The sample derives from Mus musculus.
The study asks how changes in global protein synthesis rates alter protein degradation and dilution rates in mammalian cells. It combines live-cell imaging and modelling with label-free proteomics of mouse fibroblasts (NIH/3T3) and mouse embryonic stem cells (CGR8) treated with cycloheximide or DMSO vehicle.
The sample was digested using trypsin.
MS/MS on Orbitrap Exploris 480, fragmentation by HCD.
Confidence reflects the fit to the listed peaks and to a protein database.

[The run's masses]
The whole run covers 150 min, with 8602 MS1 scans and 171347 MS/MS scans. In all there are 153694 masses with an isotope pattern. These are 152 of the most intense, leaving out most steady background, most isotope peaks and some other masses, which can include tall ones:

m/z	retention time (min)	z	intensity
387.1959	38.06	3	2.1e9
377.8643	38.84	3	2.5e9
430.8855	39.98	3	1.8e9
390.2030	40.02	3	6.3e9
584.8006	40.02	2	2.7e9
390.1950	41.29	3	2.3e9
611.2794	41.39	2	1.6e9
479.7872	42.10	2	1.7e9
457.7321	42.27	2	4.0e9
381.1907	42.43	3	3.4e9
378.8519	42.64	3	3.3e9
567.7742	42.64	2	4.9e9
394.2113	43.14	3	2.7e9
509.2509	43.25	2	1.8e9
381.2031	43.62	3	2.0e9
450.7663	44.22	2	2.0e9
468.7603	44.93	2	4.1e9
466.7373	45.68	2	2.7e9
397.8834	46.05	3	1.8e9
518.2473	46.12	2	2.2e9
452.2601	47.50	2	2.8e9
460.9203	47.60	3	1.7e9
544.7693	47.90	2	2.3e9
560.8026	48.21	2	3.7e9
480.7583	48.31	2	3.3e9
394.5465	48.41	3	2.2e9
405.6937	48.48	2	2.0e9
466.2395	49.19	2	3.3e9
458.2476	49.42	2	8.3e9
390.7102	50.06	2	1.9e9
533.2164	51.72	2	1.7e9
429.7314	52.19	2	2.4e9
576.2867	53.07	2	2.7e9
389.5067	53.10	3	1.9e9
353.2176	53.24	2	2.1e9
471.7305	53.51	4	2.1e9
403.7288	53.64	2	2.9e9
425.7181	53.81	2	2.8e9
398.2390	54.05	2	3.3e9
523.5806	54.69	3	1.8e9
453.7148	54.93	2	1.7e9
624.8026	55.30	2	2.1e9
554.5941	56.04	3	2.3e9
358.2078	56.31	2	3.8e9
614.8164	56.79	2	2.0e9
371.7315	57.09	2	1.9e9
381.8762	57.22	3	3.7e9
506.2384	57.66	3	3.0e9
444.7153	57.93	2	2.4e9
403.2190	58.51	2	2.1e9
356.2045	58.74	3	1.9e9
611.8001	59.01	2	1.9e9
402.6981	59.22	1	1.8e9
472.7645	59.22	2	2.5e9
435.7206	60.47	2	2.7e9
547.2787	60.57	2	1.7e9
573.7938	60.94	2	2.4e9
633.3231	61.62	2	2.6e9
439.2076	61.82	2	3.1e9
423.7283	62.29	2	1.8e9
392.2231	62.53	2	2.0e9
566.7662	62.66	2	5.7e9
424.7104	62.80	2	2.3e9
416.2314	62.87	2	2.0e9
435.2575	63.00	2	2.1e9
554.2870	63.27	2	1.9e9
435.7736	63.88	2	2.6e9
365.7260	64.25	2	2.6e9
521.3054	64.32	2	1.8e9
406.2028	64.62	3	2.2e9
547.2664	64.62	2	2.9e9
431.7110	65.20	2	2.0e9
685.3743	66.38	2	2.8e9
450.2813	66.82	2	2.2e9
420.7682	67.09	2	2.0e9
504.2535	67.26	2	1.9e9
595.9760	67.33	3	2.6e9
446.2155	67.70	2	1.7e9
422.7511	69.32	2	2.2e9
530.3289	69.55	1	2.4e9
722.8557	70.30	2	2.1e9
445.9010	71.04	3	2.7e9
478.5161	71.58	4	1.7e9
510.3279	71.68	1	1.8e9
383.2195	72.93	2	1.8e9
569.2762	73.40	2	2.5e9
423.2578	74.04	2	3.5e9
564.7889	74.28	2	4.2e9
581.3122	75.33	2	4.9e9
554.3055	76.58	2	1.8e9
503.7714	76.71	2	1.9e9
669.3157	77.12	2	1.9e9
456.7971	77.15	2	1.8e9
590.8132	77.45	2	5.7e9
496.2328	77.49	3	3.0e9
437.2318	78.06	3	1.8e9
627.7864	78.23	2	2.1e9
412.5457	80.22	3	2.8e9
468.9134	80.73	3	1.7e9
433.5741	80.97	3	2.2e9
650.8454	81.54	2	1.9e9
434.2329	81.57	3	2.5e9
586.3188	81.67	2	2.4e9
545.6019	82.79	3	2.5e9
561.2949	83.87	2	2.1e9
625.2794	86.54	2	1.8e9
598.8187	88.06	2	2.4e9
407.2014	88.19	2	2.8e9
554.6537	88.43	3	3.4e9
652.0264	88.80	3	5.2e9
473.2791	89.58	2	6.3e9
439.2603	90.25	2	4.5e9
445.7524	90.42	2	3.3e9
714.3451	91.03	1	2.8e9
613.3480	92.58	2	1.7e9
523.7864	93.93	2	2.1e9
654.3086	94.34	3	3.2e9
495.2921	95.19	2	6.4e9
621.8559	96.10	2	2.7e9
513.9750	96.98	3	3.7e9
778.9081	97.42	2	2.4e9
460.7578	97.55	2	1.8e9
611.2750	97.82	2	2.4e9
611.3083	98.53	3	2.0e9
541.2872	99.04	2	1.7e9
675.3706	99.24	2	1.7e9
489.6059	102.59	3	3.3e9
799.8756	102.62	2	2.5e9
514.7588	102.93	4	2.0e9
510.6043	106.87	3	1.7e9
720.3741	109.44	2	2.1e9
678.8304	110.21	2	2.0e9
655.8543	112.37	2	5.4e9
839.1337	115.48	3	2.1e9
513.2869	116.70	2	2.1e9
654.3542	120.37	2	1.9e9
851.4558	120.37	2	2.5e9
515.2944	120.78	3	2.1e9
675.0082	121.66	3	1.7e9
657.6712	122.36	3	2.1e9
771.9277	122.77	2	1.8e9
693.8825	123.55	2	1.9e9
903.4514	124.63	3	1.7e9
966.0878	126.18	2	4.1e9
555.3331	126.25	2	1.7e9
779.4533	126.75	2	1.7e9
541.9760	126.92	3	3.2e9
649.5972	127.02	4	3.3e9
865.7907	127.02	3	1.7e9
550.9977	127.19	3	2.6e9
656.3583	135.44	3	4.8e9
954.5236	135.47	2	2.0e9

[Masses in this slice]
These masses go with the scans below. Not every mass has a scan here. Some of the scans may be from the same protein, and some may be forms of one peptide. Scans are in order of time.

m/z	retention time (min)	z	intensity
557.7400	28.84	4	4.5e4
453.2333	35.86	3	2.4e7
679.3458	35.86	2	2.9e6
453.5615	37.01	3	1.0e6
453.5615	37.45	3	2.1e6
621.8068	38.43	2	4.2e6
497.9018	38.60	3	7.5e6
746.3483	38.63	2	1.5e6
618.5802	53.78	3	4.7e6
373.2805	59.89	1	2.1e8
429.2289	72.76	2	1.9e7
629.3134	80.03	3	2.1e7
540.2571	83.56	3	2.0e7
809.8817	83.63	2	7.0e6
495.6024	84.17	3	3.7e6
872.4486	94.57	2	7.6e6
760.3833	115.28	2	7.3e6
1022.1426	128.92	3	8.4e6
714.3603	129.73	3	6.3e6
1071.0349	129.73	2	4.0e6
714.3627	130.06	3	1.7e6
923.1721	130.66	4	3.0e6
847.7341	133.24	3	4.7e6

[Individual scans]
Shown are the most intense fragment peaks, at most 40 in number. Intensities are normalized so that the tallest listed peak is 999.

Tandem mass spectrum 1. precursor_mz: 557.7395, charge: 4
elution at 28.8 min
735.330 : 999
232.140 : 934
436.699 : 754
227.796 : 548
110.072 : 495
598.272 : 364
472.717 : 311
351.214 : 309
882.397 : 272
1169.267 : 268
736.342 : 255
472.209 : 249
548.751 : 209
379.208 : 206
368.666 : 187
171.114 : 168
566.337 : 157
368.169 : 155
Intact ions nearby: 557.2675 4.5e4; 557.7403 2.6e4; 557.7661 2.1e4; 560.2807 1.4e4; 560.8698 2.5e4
Interpretation: none found

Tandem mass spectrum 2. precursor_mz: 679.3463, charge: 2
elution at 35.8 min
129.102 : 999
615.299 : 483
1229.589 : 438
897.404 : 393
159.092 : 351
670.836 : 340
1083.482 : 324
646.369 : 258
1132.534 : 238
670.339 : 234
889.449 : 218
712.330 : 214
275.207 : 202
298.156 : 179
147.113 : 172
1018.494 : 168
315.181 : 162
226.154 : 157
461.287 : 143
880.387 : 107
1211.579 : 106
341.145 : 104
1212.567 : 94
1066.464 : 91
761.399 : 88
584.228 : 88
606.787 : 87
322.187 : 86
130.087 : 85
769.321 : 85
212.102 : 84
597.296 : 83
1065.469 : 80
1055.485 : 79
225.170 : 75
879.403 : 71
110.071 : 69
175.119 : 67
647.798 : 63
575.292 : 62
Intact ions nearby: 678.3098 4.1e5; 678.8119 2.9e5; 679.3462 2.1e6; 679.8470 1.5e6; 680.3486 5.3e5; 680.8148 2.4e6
Interpretation: KPNEGADGQWKK - 0.99
Protein: SERPINE1 mRNA-binding protein 1 (Serbp1, Q9CY58)
Peaks accounted for: y1-H2O = 129.10; y11++ = 615.30; y11 = 1229.59; b9 = 897.40; immonium W = 159.09; p-NH3++ = 670.84; b10 = 1083.48; y5 = 646.37; y10 = 1132.53; p-H2O++ = 670.34; y8 = 889.45; b7 = 712.33; y2 = 275.21; y1 = 147.11; y9 = 1018.49; internal-WK = 315.18; b2 = 226.15; y3 = 461.29; b9-NH3 = 880.39; b11 = 1211.58; internal-PNE = 341.15; y11-NH3 = 1212.57; b10-NH3 = 1066.46; y6 = 761.40; internal-PNEGAD = 584.23; y11-NH3++ = 606.79; b3-H2O = 322.19; y1-NH3 = 130.09; internal-PN = 212.10; b6 = 597.30; b10-H2O = 1065.47; a10 = 1055.49; b9-H2O = 879.40

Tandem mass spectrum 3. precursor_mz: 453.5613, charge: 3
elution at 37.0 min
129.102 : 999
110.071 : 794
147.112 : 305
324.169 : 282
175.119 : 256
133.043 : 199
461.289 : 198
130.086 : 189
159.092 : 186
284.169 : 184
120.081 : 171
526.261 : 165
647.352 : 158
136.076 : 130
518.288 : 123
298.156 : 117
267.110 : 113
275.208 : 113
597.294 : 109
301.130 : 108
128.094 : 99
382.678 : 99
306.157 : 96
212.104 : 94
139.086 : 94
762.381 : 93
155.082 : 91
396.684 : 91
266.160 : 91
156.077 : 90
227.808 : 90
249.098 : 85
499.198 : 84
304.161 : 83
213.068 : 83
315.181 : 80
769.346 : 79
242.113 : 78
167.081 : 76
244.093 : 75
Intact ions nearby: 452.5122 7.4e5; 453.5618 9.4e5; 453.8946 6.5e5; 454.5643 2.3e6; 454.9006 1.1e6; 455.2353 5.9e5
Relative to scan 2, the neutral mass is about 0.98 Da heavier. The peaks in common include scan 2's b6, y1, y2 and y3. Shifted by that mass: that scan's y5 to 647.35, y6 to 762.38.
Interpretation: KPNEGADGQ[+0.9840]WKK - 0.98
Protein: SERPINE1 mRNA-binding protein 1 (Serbp1, Q9CY58)
Peaks accounted for: y1-H2O = 129.10; y1 = 147.11; y3 = 461.29; y1-NH3 = 130.09; immonium W = 159.09; b5 = 526.26; y5 = 647.35; y2 = 275.21; b6 = 597.29; y6 = 762.38; b8 = 769.35; internal-GAD = 244.09

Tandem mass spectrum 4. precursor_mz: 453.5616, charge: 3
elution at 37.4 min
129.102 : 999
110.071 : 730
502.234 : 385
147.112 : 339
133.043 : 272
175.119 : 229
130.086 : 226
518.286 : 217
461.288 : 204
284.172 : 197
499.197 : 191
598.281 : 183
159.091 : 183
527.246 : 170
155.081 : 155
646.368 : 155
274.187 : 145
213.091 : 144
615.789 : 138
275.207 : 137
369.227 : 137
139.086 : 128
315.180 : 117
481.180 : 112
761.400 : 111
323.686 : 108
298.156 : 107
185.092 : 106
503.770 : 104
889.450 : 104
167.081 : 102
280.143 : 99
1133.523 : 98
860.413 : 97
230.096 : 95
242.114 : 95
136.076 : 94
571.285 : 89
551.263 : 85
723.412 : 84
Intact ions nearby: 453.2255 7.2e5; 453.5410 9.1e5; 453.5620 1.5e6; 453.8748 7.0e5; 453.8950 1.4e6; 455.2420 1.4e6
Same precursor as scan 3 and at about the same time. A modification may sit on another residue here, which would move the fragments between the two sites. Recurring here: scan 3's y1, y2 and y3.
Interpretation: KPN[+0.9840]EGADGQWKK - 0.95
Protein: SERPINE1 mRNA-binding protein 1 (Serbp1, Q9CY58)
Peaks accounted for: y1-H2O = 129.10; y1 = 147.11; y1-NH3 = 130.09; y3 = 461.29; b6 = 598.28; immonium W = 159.09; b5 = 527.25; y5 = 646.37; y11++ = 615.79; y2 = 275.21; y6 = 761.40; y5++ = 323.69; y8 = 889.45; y10 = 1133.52

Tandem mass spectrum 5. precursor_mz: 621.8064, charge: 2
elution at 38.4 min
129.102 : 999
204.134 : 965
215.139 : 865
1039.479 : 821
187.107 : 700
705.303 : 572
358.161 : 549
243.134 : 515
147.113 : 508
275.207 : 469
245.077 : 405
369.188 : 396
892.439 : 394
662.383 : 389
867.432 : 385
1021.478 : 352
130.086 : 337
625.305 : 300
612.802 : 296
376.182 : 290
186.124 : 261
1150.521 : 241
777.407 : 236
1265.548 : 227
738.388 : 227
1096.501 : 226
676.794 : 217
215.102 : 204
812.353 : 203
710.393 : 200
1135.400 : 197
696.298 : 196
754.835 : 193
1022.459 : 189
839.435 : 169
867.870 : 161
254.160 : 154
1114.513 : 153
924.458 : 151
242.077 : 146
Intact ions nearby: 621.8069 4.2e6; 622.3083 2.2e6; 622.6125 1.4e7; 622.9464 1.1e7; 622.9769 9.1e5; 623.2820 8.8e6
Interpretation: RPDQQLQ[+0.9840]GDGK - 0.99
Protein: SERPINE1 mRNA-binding protein 1 (Serbp1, Q9CY58)
Peaks accounted for: y1-H2O = 129.10; y2 = 204.13; internal-LQ[+0.9840]-CO = 215.14; b9 = 1039.48; y2-NH3 = 187.11; internal-LQ[+0.9840] = 243.13; y1 = 147.11; b3 = 369.19; b7 = 867.43; y1-NH3 = 130.09; b5 = 625.31; p-H2O++ = 612.80; y4 = 376.18; y2-H2O = 186.12; b6 = 738.39; b10 = 1096.50; a6 = 710.39; b9-NH3 = 1022.46; a7 = 839.44; b2 = 254.16; b8 = 924.46

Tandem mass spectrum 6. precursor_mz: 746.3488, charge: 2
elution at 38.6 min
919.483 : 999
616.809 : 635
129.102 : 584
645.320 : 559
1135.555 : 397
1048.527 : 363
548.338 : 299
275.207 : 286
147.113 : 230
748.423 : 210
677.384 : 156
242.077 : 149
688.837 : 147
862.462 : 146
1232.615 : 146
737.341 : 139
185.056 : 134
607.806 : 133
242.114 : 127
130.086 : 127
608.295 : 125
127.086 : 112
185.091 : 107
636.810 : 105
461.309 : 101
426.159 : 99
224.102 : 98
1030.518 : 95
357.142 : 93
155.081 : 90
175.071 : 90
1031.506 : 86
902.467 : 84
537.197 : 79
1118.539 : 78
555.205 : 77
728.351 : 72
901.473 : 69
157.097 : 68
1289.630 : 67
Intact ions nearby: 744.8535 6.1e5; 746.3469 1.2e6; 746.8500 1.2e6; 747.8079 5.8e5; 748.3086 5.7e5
Interpretation: DSGPSEGNAESSVKK - 0.99
Protein: TBC1 domain family member 8B (Tbc1d8b, A3KGB4)
Peaks accounted for: y9 = 919.48; y12++ = 616.81; y1-H2O = 129.10; y13++ = 645.32; y11 = 1135.56; y10 = 1048.53; y5 = 548.34; y2 = 275.21; y1 = 147.11; y7 = 748.42; y6 = 677.38; b3-H2O = 242.08; y14++ = 688.84; y8 = 862.46; y12 = 1232.62; p-H2O++ = 737.34; b2-H2O = 185.06; y12-H2O++ = 607.81; internal-SGP = 242.11; y1-NH3 = 130.09; y12-NH3++ = 608.30; internal-GP-CO = 127.09; internal-PS = 185.09; y13-NH3++ = 636.81; y4 = 461.31; b5-H2O = 426.16; internal-SGP-H2O = 224.10; y10-H2O = 1030.52; b4 = 357.14; internal-GP = 155.08; a2 = 175.07; y10-NH3 = 1031.51; y9-NH3 = 902.47; y11-NH3 = 1118.54; b6-H2O = 555.21; y9-H2O = 901.47; internal-PS-CO = 157.10; y13 = 1289.63

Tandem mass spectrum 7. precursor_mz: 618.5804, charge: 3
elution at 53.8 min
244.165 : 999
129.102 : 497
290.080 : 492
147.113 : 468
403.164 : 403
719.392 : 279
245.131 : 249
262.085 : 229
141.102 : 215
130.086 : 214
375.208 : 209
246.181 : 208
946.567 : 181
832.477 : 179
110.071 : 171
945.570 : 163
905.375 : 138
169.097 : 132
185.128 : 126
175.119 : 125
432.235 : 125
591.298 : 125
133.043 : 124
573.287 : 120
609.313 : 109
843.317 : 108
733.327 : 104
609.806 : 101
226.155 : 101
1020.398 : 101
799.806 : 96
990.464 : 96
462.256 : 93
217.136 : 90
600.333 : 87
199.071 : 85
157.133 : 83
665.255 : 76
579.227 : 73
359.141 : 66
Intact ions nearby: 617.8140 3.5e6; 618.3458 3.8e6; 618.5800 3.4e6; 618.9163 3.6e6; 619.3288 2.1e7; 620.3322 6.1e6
Interpretation: PASGPDGDHDGDGEDWAR - 0.99
Protein: Endoplasmic reticulum protein SC65 (P3h4, Q8K2B0)
Peaks accounted for: a2 = 141.10; immonium H = 110.07; y8 = 905.38; b2 = 169.10; y1 = 175.12; y3 = 432.24; y16++ = 843.32; y6 = 733.33; y9 = 1020.40; y15++ = 799.81; y12++ = 665.26; y10++ = 579.23

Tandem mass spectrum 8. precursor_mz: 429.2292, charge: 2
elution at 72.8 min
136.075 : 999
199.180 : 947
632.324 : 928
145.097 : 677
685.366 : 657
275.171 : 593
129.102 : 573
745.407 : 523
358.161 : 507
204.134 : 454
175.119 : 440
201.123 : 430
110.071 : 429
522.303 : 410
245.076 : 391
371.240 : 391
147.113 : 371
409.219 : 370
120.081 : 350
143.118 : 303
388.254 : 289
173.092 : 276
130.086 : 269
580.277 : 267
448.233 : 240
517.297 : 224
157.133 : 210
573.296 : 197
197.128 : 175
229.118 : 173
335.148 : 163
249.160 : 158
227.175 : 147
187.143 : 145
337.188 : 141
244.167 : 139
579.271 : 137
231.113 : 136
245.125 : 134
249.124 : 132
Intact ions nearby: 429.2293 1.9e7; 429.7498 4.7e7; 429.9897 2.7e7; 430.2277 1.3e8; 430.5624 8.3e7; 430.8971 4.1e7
Interpretation: TAYLFSR - 0.95
Protein: Exportin-T (Xpot, Q9CRT8)
Peaks accounted for: immonium Y = 136.08; a2 = 145.10; y5 = 685.37; y1 = 175.12; y4 = 522.30; y3 = 409.22; immonium F = 120.08; b2 = 173.09; y2-NH3 = 245.13
Looks chimeric with: LLDELAGK (2+, m/z 429.75): y1 = 147.11; y2 = 204.13; b2 = 227.18; y3 = 275.17; y4 = 388.25; y5 = 517.30; y6 = 632.32; y7 = 745.41

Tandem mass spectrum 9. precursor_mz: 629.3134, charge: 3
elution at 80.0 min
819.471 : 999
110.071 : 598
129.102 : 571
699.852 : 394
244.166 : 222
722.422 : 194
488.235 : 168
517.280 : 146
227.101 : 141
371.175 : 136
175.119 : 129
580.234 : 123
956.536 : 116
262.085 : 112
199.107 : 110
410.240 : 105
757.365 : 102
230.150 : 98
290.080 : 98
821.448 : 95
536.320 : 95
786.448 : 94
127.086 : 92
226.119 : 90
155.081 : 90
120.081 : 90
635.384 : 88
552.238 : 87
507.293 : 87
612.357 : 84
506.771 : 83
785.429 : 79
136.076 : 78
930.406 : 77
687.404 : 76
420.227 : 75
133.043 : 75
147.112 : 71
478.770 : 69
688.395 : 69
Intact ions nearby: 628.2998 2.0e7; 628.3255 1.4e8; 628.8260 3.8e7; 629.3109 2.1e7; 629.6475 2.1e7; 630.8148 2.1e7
Interpretation: [+42.0106]-TTKDPESEHPSVTLFR - 0.99
Protein: Aminoacylase-1 (Acy1, Q99JW2)
Peaks accounted for: y7 = 819.47; immonium H = 110.07; y12++ = 699.85; y6 = 722.42; b4 = 488.24; b2-H2O = 227.10; y1 = 175.12; internal-PESEH = 580.23; y8 = 956.54; y7++ = 410.24; y13++ = 757.37; internal-TK = 230.15; y4 = 536.32; immonium F = 120.08; y5 = 635.38; b8 = 930.41; y8++ = 478.77

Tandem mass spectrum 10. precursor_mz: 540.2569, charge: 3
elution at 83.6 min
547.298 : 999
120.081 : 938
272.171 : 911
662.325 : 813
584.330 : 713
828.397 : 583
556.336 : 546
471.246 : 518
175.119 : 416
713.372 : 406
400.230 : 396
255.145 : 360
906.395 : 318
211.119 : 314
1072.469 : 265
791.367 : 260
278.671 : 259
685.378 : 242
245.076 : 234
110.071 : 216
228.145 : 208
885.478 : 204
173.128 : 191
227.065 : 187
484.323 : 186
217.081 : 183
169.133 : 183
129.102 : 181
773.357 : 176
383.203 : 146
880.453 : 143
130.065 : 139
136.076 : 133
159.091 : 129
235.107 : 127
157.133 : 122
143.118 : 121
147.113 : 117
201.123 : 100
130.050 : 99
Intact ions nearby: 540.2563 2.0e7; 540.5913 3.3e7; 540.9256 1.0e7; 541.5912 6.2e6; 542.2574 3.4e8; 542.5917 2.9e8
Interpretation: ARWGLEDEDFQPR - 0.99
Protein: Endoplasmic reticulum protein SC65 (P3h4, Q8K2B0)
Peaks accounted for: y4 = 547.30; immonium F = 120.08; y2 = 272.17; y5 = 662.33; b5 = 584.33; b7 = 828.40; a5 = 556.34; b4 = 471.25; y1 = 175.12; b6 = 713.37; y3 = 400.23; y2-NH3 = 255.15; y7 = 906.40; b2-NH3 = 211.12; b9 = 1072.47; y6 = 791.37; a6 = 685.38; internal-ED = 245.08; b2 = 228.15; internal-ED-H2O = 227.07; internal-ED-CO = 217.08; y6-H2O = 773.36; y3-NH3 = 383.20; immonium W = 159.09

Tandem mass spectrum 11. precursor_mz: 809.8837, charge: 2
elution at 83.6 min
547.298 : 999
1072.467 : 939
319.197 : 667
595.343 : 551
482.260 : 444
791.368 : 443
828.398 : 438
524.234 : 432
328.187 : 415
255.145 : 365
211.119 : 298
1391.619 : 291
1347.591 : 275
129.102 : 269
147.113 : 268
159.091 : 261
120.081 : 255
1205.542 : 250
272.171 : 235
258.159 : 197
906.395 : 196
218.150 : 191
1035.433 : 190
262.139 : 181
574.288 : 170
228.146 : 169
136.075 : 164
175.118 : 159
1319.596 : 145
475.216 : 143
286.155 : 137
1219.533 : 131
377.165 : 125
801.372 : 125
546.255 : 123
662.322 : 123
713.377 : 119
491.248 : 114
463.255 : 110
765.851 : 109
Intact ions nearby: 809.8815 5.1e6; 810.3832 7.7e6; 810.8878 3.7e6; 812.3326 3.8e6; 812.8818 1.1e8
The same neutral mass as scan 10, in a different charge state and at about the same time. The peaks in common include that scan's b7, b9, y1, y2, y4, y5, y6 and y7.
Interpretation: ARWGLEDEDFQPR - 0.99
Protein: Endoplasmic reticulum protein SC65 (P3h4, Q8K2B0)
Peaks accounted for: y4 = 547.30; b9 = 1072.47; y6 = 791.37; b7 = 828.40; y2-NH3 = 255.15; b2-NH3 = 211.12; y11 = 1391.62; b11 = 1347.59; immonium W = 159.09; immonium F = 120.08; y10 = 1205.54; y2 = 272.17; y7 = 906.40; y8 = 1035.43; b2 = 228.15; y1 = 175.12; a11 = 1319.60; b10 = 1219.53; p-NH3++ = 801.37; y5 = 662.32; b6 = 713.38; y12-NH3++ = 765.85

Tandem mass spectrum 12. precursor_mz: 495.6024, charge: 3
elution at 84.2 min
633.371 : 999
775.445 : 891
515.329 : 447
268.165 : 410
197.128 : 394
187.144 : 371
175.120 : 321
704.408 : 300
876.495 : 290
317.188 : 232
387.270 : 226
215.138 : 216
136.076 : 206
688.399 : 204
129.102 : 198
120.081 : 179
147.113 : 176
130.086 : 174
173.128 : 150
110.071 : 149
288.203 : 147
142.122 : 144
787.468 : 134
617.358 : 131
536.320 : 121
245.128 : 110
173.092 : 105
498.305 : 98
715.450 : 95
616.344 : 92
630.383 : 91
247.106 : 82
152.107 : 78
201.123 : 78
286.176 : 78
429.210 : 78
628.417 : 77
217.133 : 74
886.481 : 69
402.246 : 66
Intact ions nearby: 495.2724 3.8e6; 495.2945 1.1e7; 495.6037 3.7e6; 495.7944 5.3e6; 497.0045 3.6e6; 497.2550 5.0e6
Interpretation: SDHTKVDITDLIK - 0.60; alternatively none of these - 0.40
Protein: TBC1 domain family member 8B (Tbc1d8b, A3KGB4), if the peptide is right
Peaks accounted for: y11-NH3++ = 633.37; y3++ = 187.14; y1-H2O = 129.10; y1 = 147.11; y1-NH3 = 130.09; immonium H = 110.07; y5-H2O++ = 286.18
Looks chimeric with: LTAAPFITR (2+, m/z 495.29): y1 = 175.12; b2 = 215.14; y4 = 536.32; y6 = 704.41; y7 = 775.45; y8 = 876.50

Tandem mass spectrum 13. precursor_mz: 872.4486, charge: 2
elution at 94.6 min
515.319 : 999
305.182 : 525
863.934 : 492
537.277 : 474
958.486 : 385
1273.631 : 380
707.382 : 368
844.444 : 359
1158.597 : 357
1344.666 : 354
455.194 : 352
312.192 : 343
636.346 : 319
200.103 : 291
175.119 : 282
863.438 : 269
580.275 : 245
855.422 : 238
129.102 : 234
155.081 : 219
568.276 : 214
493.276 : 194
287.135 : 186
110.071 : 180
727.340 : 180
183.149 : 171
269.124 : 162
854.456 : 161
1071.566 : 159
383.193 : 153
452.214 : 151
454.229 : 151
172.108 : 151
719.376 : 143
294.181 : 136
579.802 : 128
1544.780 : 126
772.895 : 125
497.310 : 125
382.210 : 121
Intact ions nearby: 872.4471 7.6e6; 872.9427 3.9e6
Interpretation: QASLADSLNHAVGFASR - 0.90
Protein: Exportin-T (Xpot, Q9CRT8)
Peaks accounted for: p-NH3++ = 863.93; y5 = 537.28; y9 = 958.49; y12 = 1273.63; y7 = 707.38; y8 = 844.44; y11 = 1158.60; y13 = 1344.67; y6 = 636.35; b2 = 200.10; y1 = 175.12; p-H2O++ = 863.44; b6-H2O = 568.28; b3 = 287.14; immonium H = 110.07; b3-H2O = 269.12; y10 = 1071.57; b4-NH3 = 383.19; b5-NH3 = 454.23; a2 = 172.11; y11++ = 579.80; y15 = 1544.78; y15++ = 772.90; b4-H2O = 382.21

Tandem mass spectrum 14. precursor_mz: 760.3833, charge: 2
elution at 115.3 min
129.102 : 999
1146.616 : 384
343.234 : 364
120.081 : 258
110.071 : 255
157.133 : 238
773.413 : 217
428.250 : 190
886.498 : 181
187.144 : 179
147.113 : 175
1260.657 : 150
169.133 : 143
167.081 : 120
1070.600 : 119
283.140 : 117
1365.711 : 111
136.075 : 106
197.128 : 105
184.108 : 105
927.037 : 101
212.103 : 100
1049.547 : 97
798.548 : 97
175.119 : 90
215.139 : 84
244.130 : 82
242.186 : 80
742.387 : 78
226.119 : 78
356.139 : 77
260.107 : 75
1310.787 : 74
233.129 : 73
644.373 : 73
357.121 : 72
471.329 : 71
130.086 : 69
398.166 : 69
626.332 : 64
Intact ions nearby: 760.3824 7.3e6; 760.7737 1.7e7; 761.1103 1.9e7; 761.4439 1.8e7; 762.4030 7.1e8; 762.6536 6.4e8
Interpretation: QMNPYIEEILNR - 0.99
Protein: Exportin-T (Xpot, Q9CRT8)
Peaks accounted for: y9 = 1146.62; y6 = 773.41; y7 = 886.50; y10 = 1260.66; immonium Y = 136.08; y1 = 175.12; b3-H2O = 356.14; b2 = 260.11; y5 = 644.37; b3-NH3 = 357.12

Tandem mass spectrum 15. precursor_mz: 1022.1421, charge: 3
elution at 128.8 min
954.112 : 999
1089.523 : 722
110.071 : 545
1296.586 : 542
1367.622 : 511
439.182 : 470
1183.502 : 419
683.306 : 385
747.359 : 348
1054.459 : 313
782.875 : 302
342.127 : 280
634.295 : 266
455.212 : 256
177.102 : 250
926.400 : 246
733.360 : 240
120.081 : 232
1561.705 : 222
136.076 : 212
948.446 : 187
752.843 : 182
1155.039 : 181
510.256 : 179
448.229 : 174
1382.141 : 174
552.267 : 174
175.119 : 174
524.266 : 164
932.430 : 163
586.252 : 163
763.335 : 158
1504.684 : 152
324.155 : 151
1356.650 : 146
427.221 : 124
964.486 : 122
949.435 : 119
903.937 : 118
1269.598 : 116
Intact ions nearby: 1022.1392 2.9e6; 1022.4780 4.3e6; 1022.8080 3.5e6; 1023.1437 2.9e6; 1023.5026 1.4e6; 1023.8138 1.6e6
Interpretation: GFPPEDLMPLATAYGHALEQYEGESWR - 0.99
Protein: Endoplasmic reticulum protein SC65 (P3h4, Q8K2B0)
Peaks accounted for: y25+++ = 954.11; y19++ = 1089.52; immonium H = 110.07; y10 = 1296.59; y11 = 1367.62; internal-PPED = 439.18; y9 = 1183.50; internal-PPEDLM = 683.31; y8 = 1054.46; internal-PED = 342.13; y5 = 634.30; internal-PEDL = 455.21; a2 = 177.10; y7 = 926.40; immonium F = 120.08; y13 = 1561.71; immonium Y = 136.08; y12++ = 752.84; y20++ = 1155.04; y3 = 448.23; y24++ = 1382.14; internal-PPEDL = 552.27; y1 = 175.12; internal-PEDLM = 586.25; y6 = 763.34; y12 = 1504.68; internal-PPE = 324.16

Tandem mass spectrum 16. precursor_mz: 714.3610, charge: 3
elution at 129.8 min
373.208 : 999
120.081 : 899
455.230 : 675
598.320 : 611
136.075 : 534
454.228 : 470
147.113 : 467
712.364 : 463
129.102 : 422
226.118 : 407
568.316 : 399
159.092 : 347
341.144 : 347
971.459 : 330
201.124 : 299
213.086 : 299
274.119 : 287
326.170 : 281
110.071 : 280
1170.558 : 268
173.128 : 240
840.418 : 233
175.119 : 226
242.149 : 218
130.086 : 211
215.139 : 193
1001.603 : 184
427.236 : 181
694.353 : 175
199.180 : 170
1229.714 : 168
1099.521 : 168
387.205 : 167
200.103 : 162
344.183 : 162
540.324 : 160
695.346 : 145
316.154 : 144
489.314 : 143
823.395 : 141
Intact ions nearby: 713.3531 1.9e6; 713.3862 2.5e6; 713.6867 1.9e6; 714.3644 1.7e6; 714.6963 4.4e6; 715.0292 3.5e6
Interpretation: ETLLSWLQAQMQNPQPEK - 0.99
Protein: Exportin-T (Xpot, Q9CRT8)
Peaks accounted for: y3 = 373.21; y5 = 598.32; y1 = 147.11; y6 = 712.36; y1-H2O = 129.10; internal-PQ = 226.12; immonium W = 159.09; y8 = 971.46; internal-LS = 201.12; b2-H2O = 213.09; internal-SW = 274.12; b3-H2O = 326.17; y10 = 1170.56; internal-LS-CO = 173.13; y7 = 840.42; internal-LQ = 242.15; y1-NH3 = 130.09; internal-TL = 215.14; y6-H2O = 694.35; y9 = 1099.52; internal-LSW = 387.21; internal-QA = 200.10; b3 = 344.18; y7-NH3 = 823.40

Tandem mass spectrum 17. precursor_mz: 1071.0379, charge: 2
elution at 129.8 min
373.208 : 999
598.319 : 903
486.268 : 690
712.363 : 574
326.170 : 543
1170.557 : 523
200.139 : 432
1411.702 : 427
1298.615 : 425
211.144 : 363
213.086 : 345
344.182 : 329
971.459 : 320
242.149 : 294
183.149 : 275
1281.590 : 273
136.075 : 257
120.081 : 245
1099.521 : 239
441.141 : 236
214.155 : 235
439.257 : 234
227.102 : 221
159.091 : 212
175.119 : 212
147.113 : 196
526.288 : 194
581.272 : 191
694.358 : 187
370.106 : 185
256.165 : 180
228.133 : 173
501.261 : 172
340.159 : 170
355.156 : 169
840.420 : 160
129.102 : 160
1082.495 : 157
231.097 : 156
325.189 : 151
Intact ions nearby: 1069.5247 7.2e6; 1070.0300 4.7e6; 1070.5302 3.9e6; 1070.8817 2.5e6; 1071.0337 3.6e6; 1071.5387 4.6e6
Same neutral mass as scan 16, in a different charge state and at about the same time. Shared peaks include scan 16's y1, y3, y5, y6, y7, y8, y9 and y10.
Interpretation: ETLLSWLQAQMQNPQPEK - 0.99
Protein: Exportin-T (Xpot, Q9CRT8)
Peaks accounted for: y3 = 373.21; y5 = 598.32; y6 = 712.36; b3-H2O = 326.17; y10 = 1170.56; y12 = 1411.70; y11 = 1298.62; b2-H2O = 213.09; b3 = 344.18; y8 = 971.46; internal-LQ = 242.15; y11-NH3 = 1281.59; y9 = 1099.52; internal-LQ-CO = 214.16; b4-H2O = 439.26; internal-PE = 227.10; immonium W = 159.09; y1 = 147.11; b5-H2O = 526.29; y6-H2O = 694.36; y4 = 501.26; internal-QNP = 340.16; y7 = 840.42; y1-H2O = 129.10; y9-NH3 = 1082.50; b2 = 231.10

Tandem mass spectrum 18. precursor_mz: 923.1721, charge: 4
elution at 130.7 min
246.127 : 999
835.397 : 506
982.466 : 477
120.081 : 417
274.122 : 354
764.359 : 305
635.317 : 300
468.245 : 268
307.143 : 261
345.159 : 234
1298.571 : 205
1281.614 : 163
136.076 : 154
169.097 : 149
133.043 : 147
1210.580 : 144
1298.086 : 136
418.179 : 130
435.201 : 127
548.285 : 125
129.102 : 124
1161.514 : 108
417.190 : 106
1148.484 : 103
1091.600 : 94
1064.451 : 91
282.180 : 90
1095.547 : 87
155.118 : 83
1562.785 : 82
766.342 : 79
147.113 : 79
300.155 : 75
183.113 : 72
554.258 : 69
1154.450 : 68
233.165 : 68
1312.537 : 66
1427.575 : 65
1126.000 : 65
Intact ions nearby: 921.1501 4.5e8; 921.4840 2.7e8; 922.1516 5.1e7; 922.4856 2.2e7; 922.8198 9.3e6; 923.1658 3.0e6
Interpretation: C[+57.0215]LAGC[+57.0215]EGAHEQVDFKDFYPAIADLFAESLQC[+57.0215]K - 0.99
Protein: Endoplasmic reticulum protein SC65 (P3h4, Q8K2B0)
Peaks accounted for: a2 = 246.13; y7 = 835.40; y8 = 982.47; immonium F = 120.08; b2 = 274.12; y6 = 764.36; y5 = 635.32; internal-PAIAD = 468.25; y2 = 307.14; b3 = 345.16; y11 = 1281.61; immonium Y = 136.08; internal-PA = 169.10; a1 = 133.04; y10 = 1210.58; y3-NH3 = 418.18; y3 = 435.20; y4 = 548.29; y1-H2O = 129.10; y3-H2O = 417.19; b20++ = 1148.48; b18++ = 1064.45; internal-PAI = 282.18; y9 = 1095.55; y14 = 1562.79; y1 = 147.11; internal-IAD = 300.16; internal-KDFY = 554.26; b12 = 1312.54; b13 = 1427.58

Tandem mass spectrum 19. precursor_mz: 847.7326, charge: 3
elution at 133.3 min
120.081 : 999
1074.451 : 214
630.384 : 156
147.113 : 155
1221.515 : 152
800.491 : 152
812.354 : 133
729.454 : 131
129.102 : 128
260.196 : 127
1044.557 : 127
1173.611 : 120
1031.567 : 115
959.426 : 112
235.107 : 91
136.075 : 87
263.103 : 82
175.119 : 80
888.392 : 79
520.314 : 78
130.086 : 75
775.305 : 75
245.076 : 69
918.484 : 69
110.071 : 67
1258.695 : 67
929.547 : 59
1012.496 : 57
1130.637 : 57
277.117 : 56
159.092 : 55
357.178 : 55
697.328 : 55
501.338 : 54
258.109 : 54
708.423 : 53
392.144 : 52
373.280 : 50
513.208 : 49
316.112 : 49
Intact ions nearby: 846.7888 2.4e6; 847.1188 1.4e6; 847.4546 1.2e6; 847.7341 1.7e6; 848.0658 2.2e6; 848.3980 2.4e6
Interpretation: FDPDHYLADFFEDEAVEQILK - 0.99
Protein: Protein SHQ1 homolog (Shq1, Q7TMX5)
Peaks accounted for: immonium F = 120.08; b9 = 1074.45; y5 = 630.38; y1 = 147.11; b10 = 1221.52; y7 = 800.49; y6 = 729.45; y1-H2O = 129.10; y2 = 260.20; y9 = 1044.56; y10 = 1173.61; b8 = 959.43; a2 = 235.11; immonium Y = 136.08; b2 = 263.10; b7 = 888.39; y1-NH3 = 130.09; b6 = 775.31; internal-ED = 245.08; immonium H = 110.07; y8 = 929.55; internal-FE = 277.12; internal-VEQ = 357.18; internal-PDHYLA = 697.33; y4 = 501.34; internal-EQ = 258.11; internal-FED = 392.14; y3 = 373.28; internal-PDHY = 513.21; internal-DEA = 316.11

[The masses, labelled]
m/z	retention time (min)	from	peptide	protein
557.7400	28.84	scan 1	not assigned	-
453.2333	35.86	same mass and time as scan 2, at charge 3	KPNEGADGQWKK	Serbp1
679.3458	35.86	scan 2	KPNEGADGQWKK	Serbp1
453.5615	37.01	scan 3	KPNEGADGQ[+0.9840]WKK	Serbp1
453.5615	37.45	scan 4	KPN[+0.9840]EGADGQWKK	Serbp1
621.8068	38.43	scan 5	RPDQQLQ[+0.9840]GDGK	Serbp1
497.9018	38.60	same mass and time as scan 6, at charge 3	DSGPSEGNAESSVKK	Tbc1d8b
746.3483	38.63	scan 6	DSGPSEGNAESSVKK	Tbc1d8b
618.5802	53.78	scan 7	PASGPDGDHDGDGEDWAR	P3h4
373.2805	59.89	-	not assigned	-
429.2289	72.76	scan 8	TAYLFSR	Xpot
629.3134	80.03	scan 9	[+42.0106]-TTKDPESEHPSVTLFR	Acy1
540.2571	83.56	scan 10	ARWGLEDEDFQPR	P3h4
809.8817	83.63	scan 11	ARWGLEDEDFQPR	P3h4
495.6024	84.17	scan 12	SDHTKVDITDLIK (uncertain)	Tbc1d8b, if the peptide is right
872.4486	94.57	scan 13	QASLADSLNHAVGFASR	Xpot
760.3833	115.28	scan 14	QMNPYIEEILNR	Xpot
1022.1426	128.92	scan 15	GFPPEDLMPLATAYGHALEQYEGESWR	P3h4
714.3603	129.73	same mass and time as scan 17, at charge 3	ETLLSWLQAQMQNPQPEK	Xpot
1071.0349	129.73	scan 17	ETLLSWLQAQMQNPQPEK	Xpot
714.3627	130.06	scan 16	ETLLSWLQAQMQNPQPEK	Xpot
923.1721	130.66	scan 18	C[+57.0215]LAGC[+57.0215]EGAHEQVDFKDFYPAIADLFAESLQC[+57.0215]K	P3h4
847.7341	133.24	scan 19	FDPDHYLADFFEDEAVEQILK	Shq1

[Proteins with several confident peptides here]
- Scans 2, 3, 4 and 5: 2 peptides of SERPINE1 mRNA-binding protein 1 (Serbp1, Q9CY58). These scans cover residues 112-122 and 309-320 of its 407 residues.
- Scans 7, 10, 11, 15 and 18: 4 peptides of Endoplasmic reticulum protein SC65 (P3h4, Q8K2B0). These scans cover residues 27-53, 90-107, 247-278 and 347-359 of its 443 residues.
- Scans 8, 13, 14, 16 and 17: 4 peptides of Exportin-T (Xpot, Q9CRT8). These scans cover residues 81-98, 545-551, 559-570 and 645-661 of its 963 residues.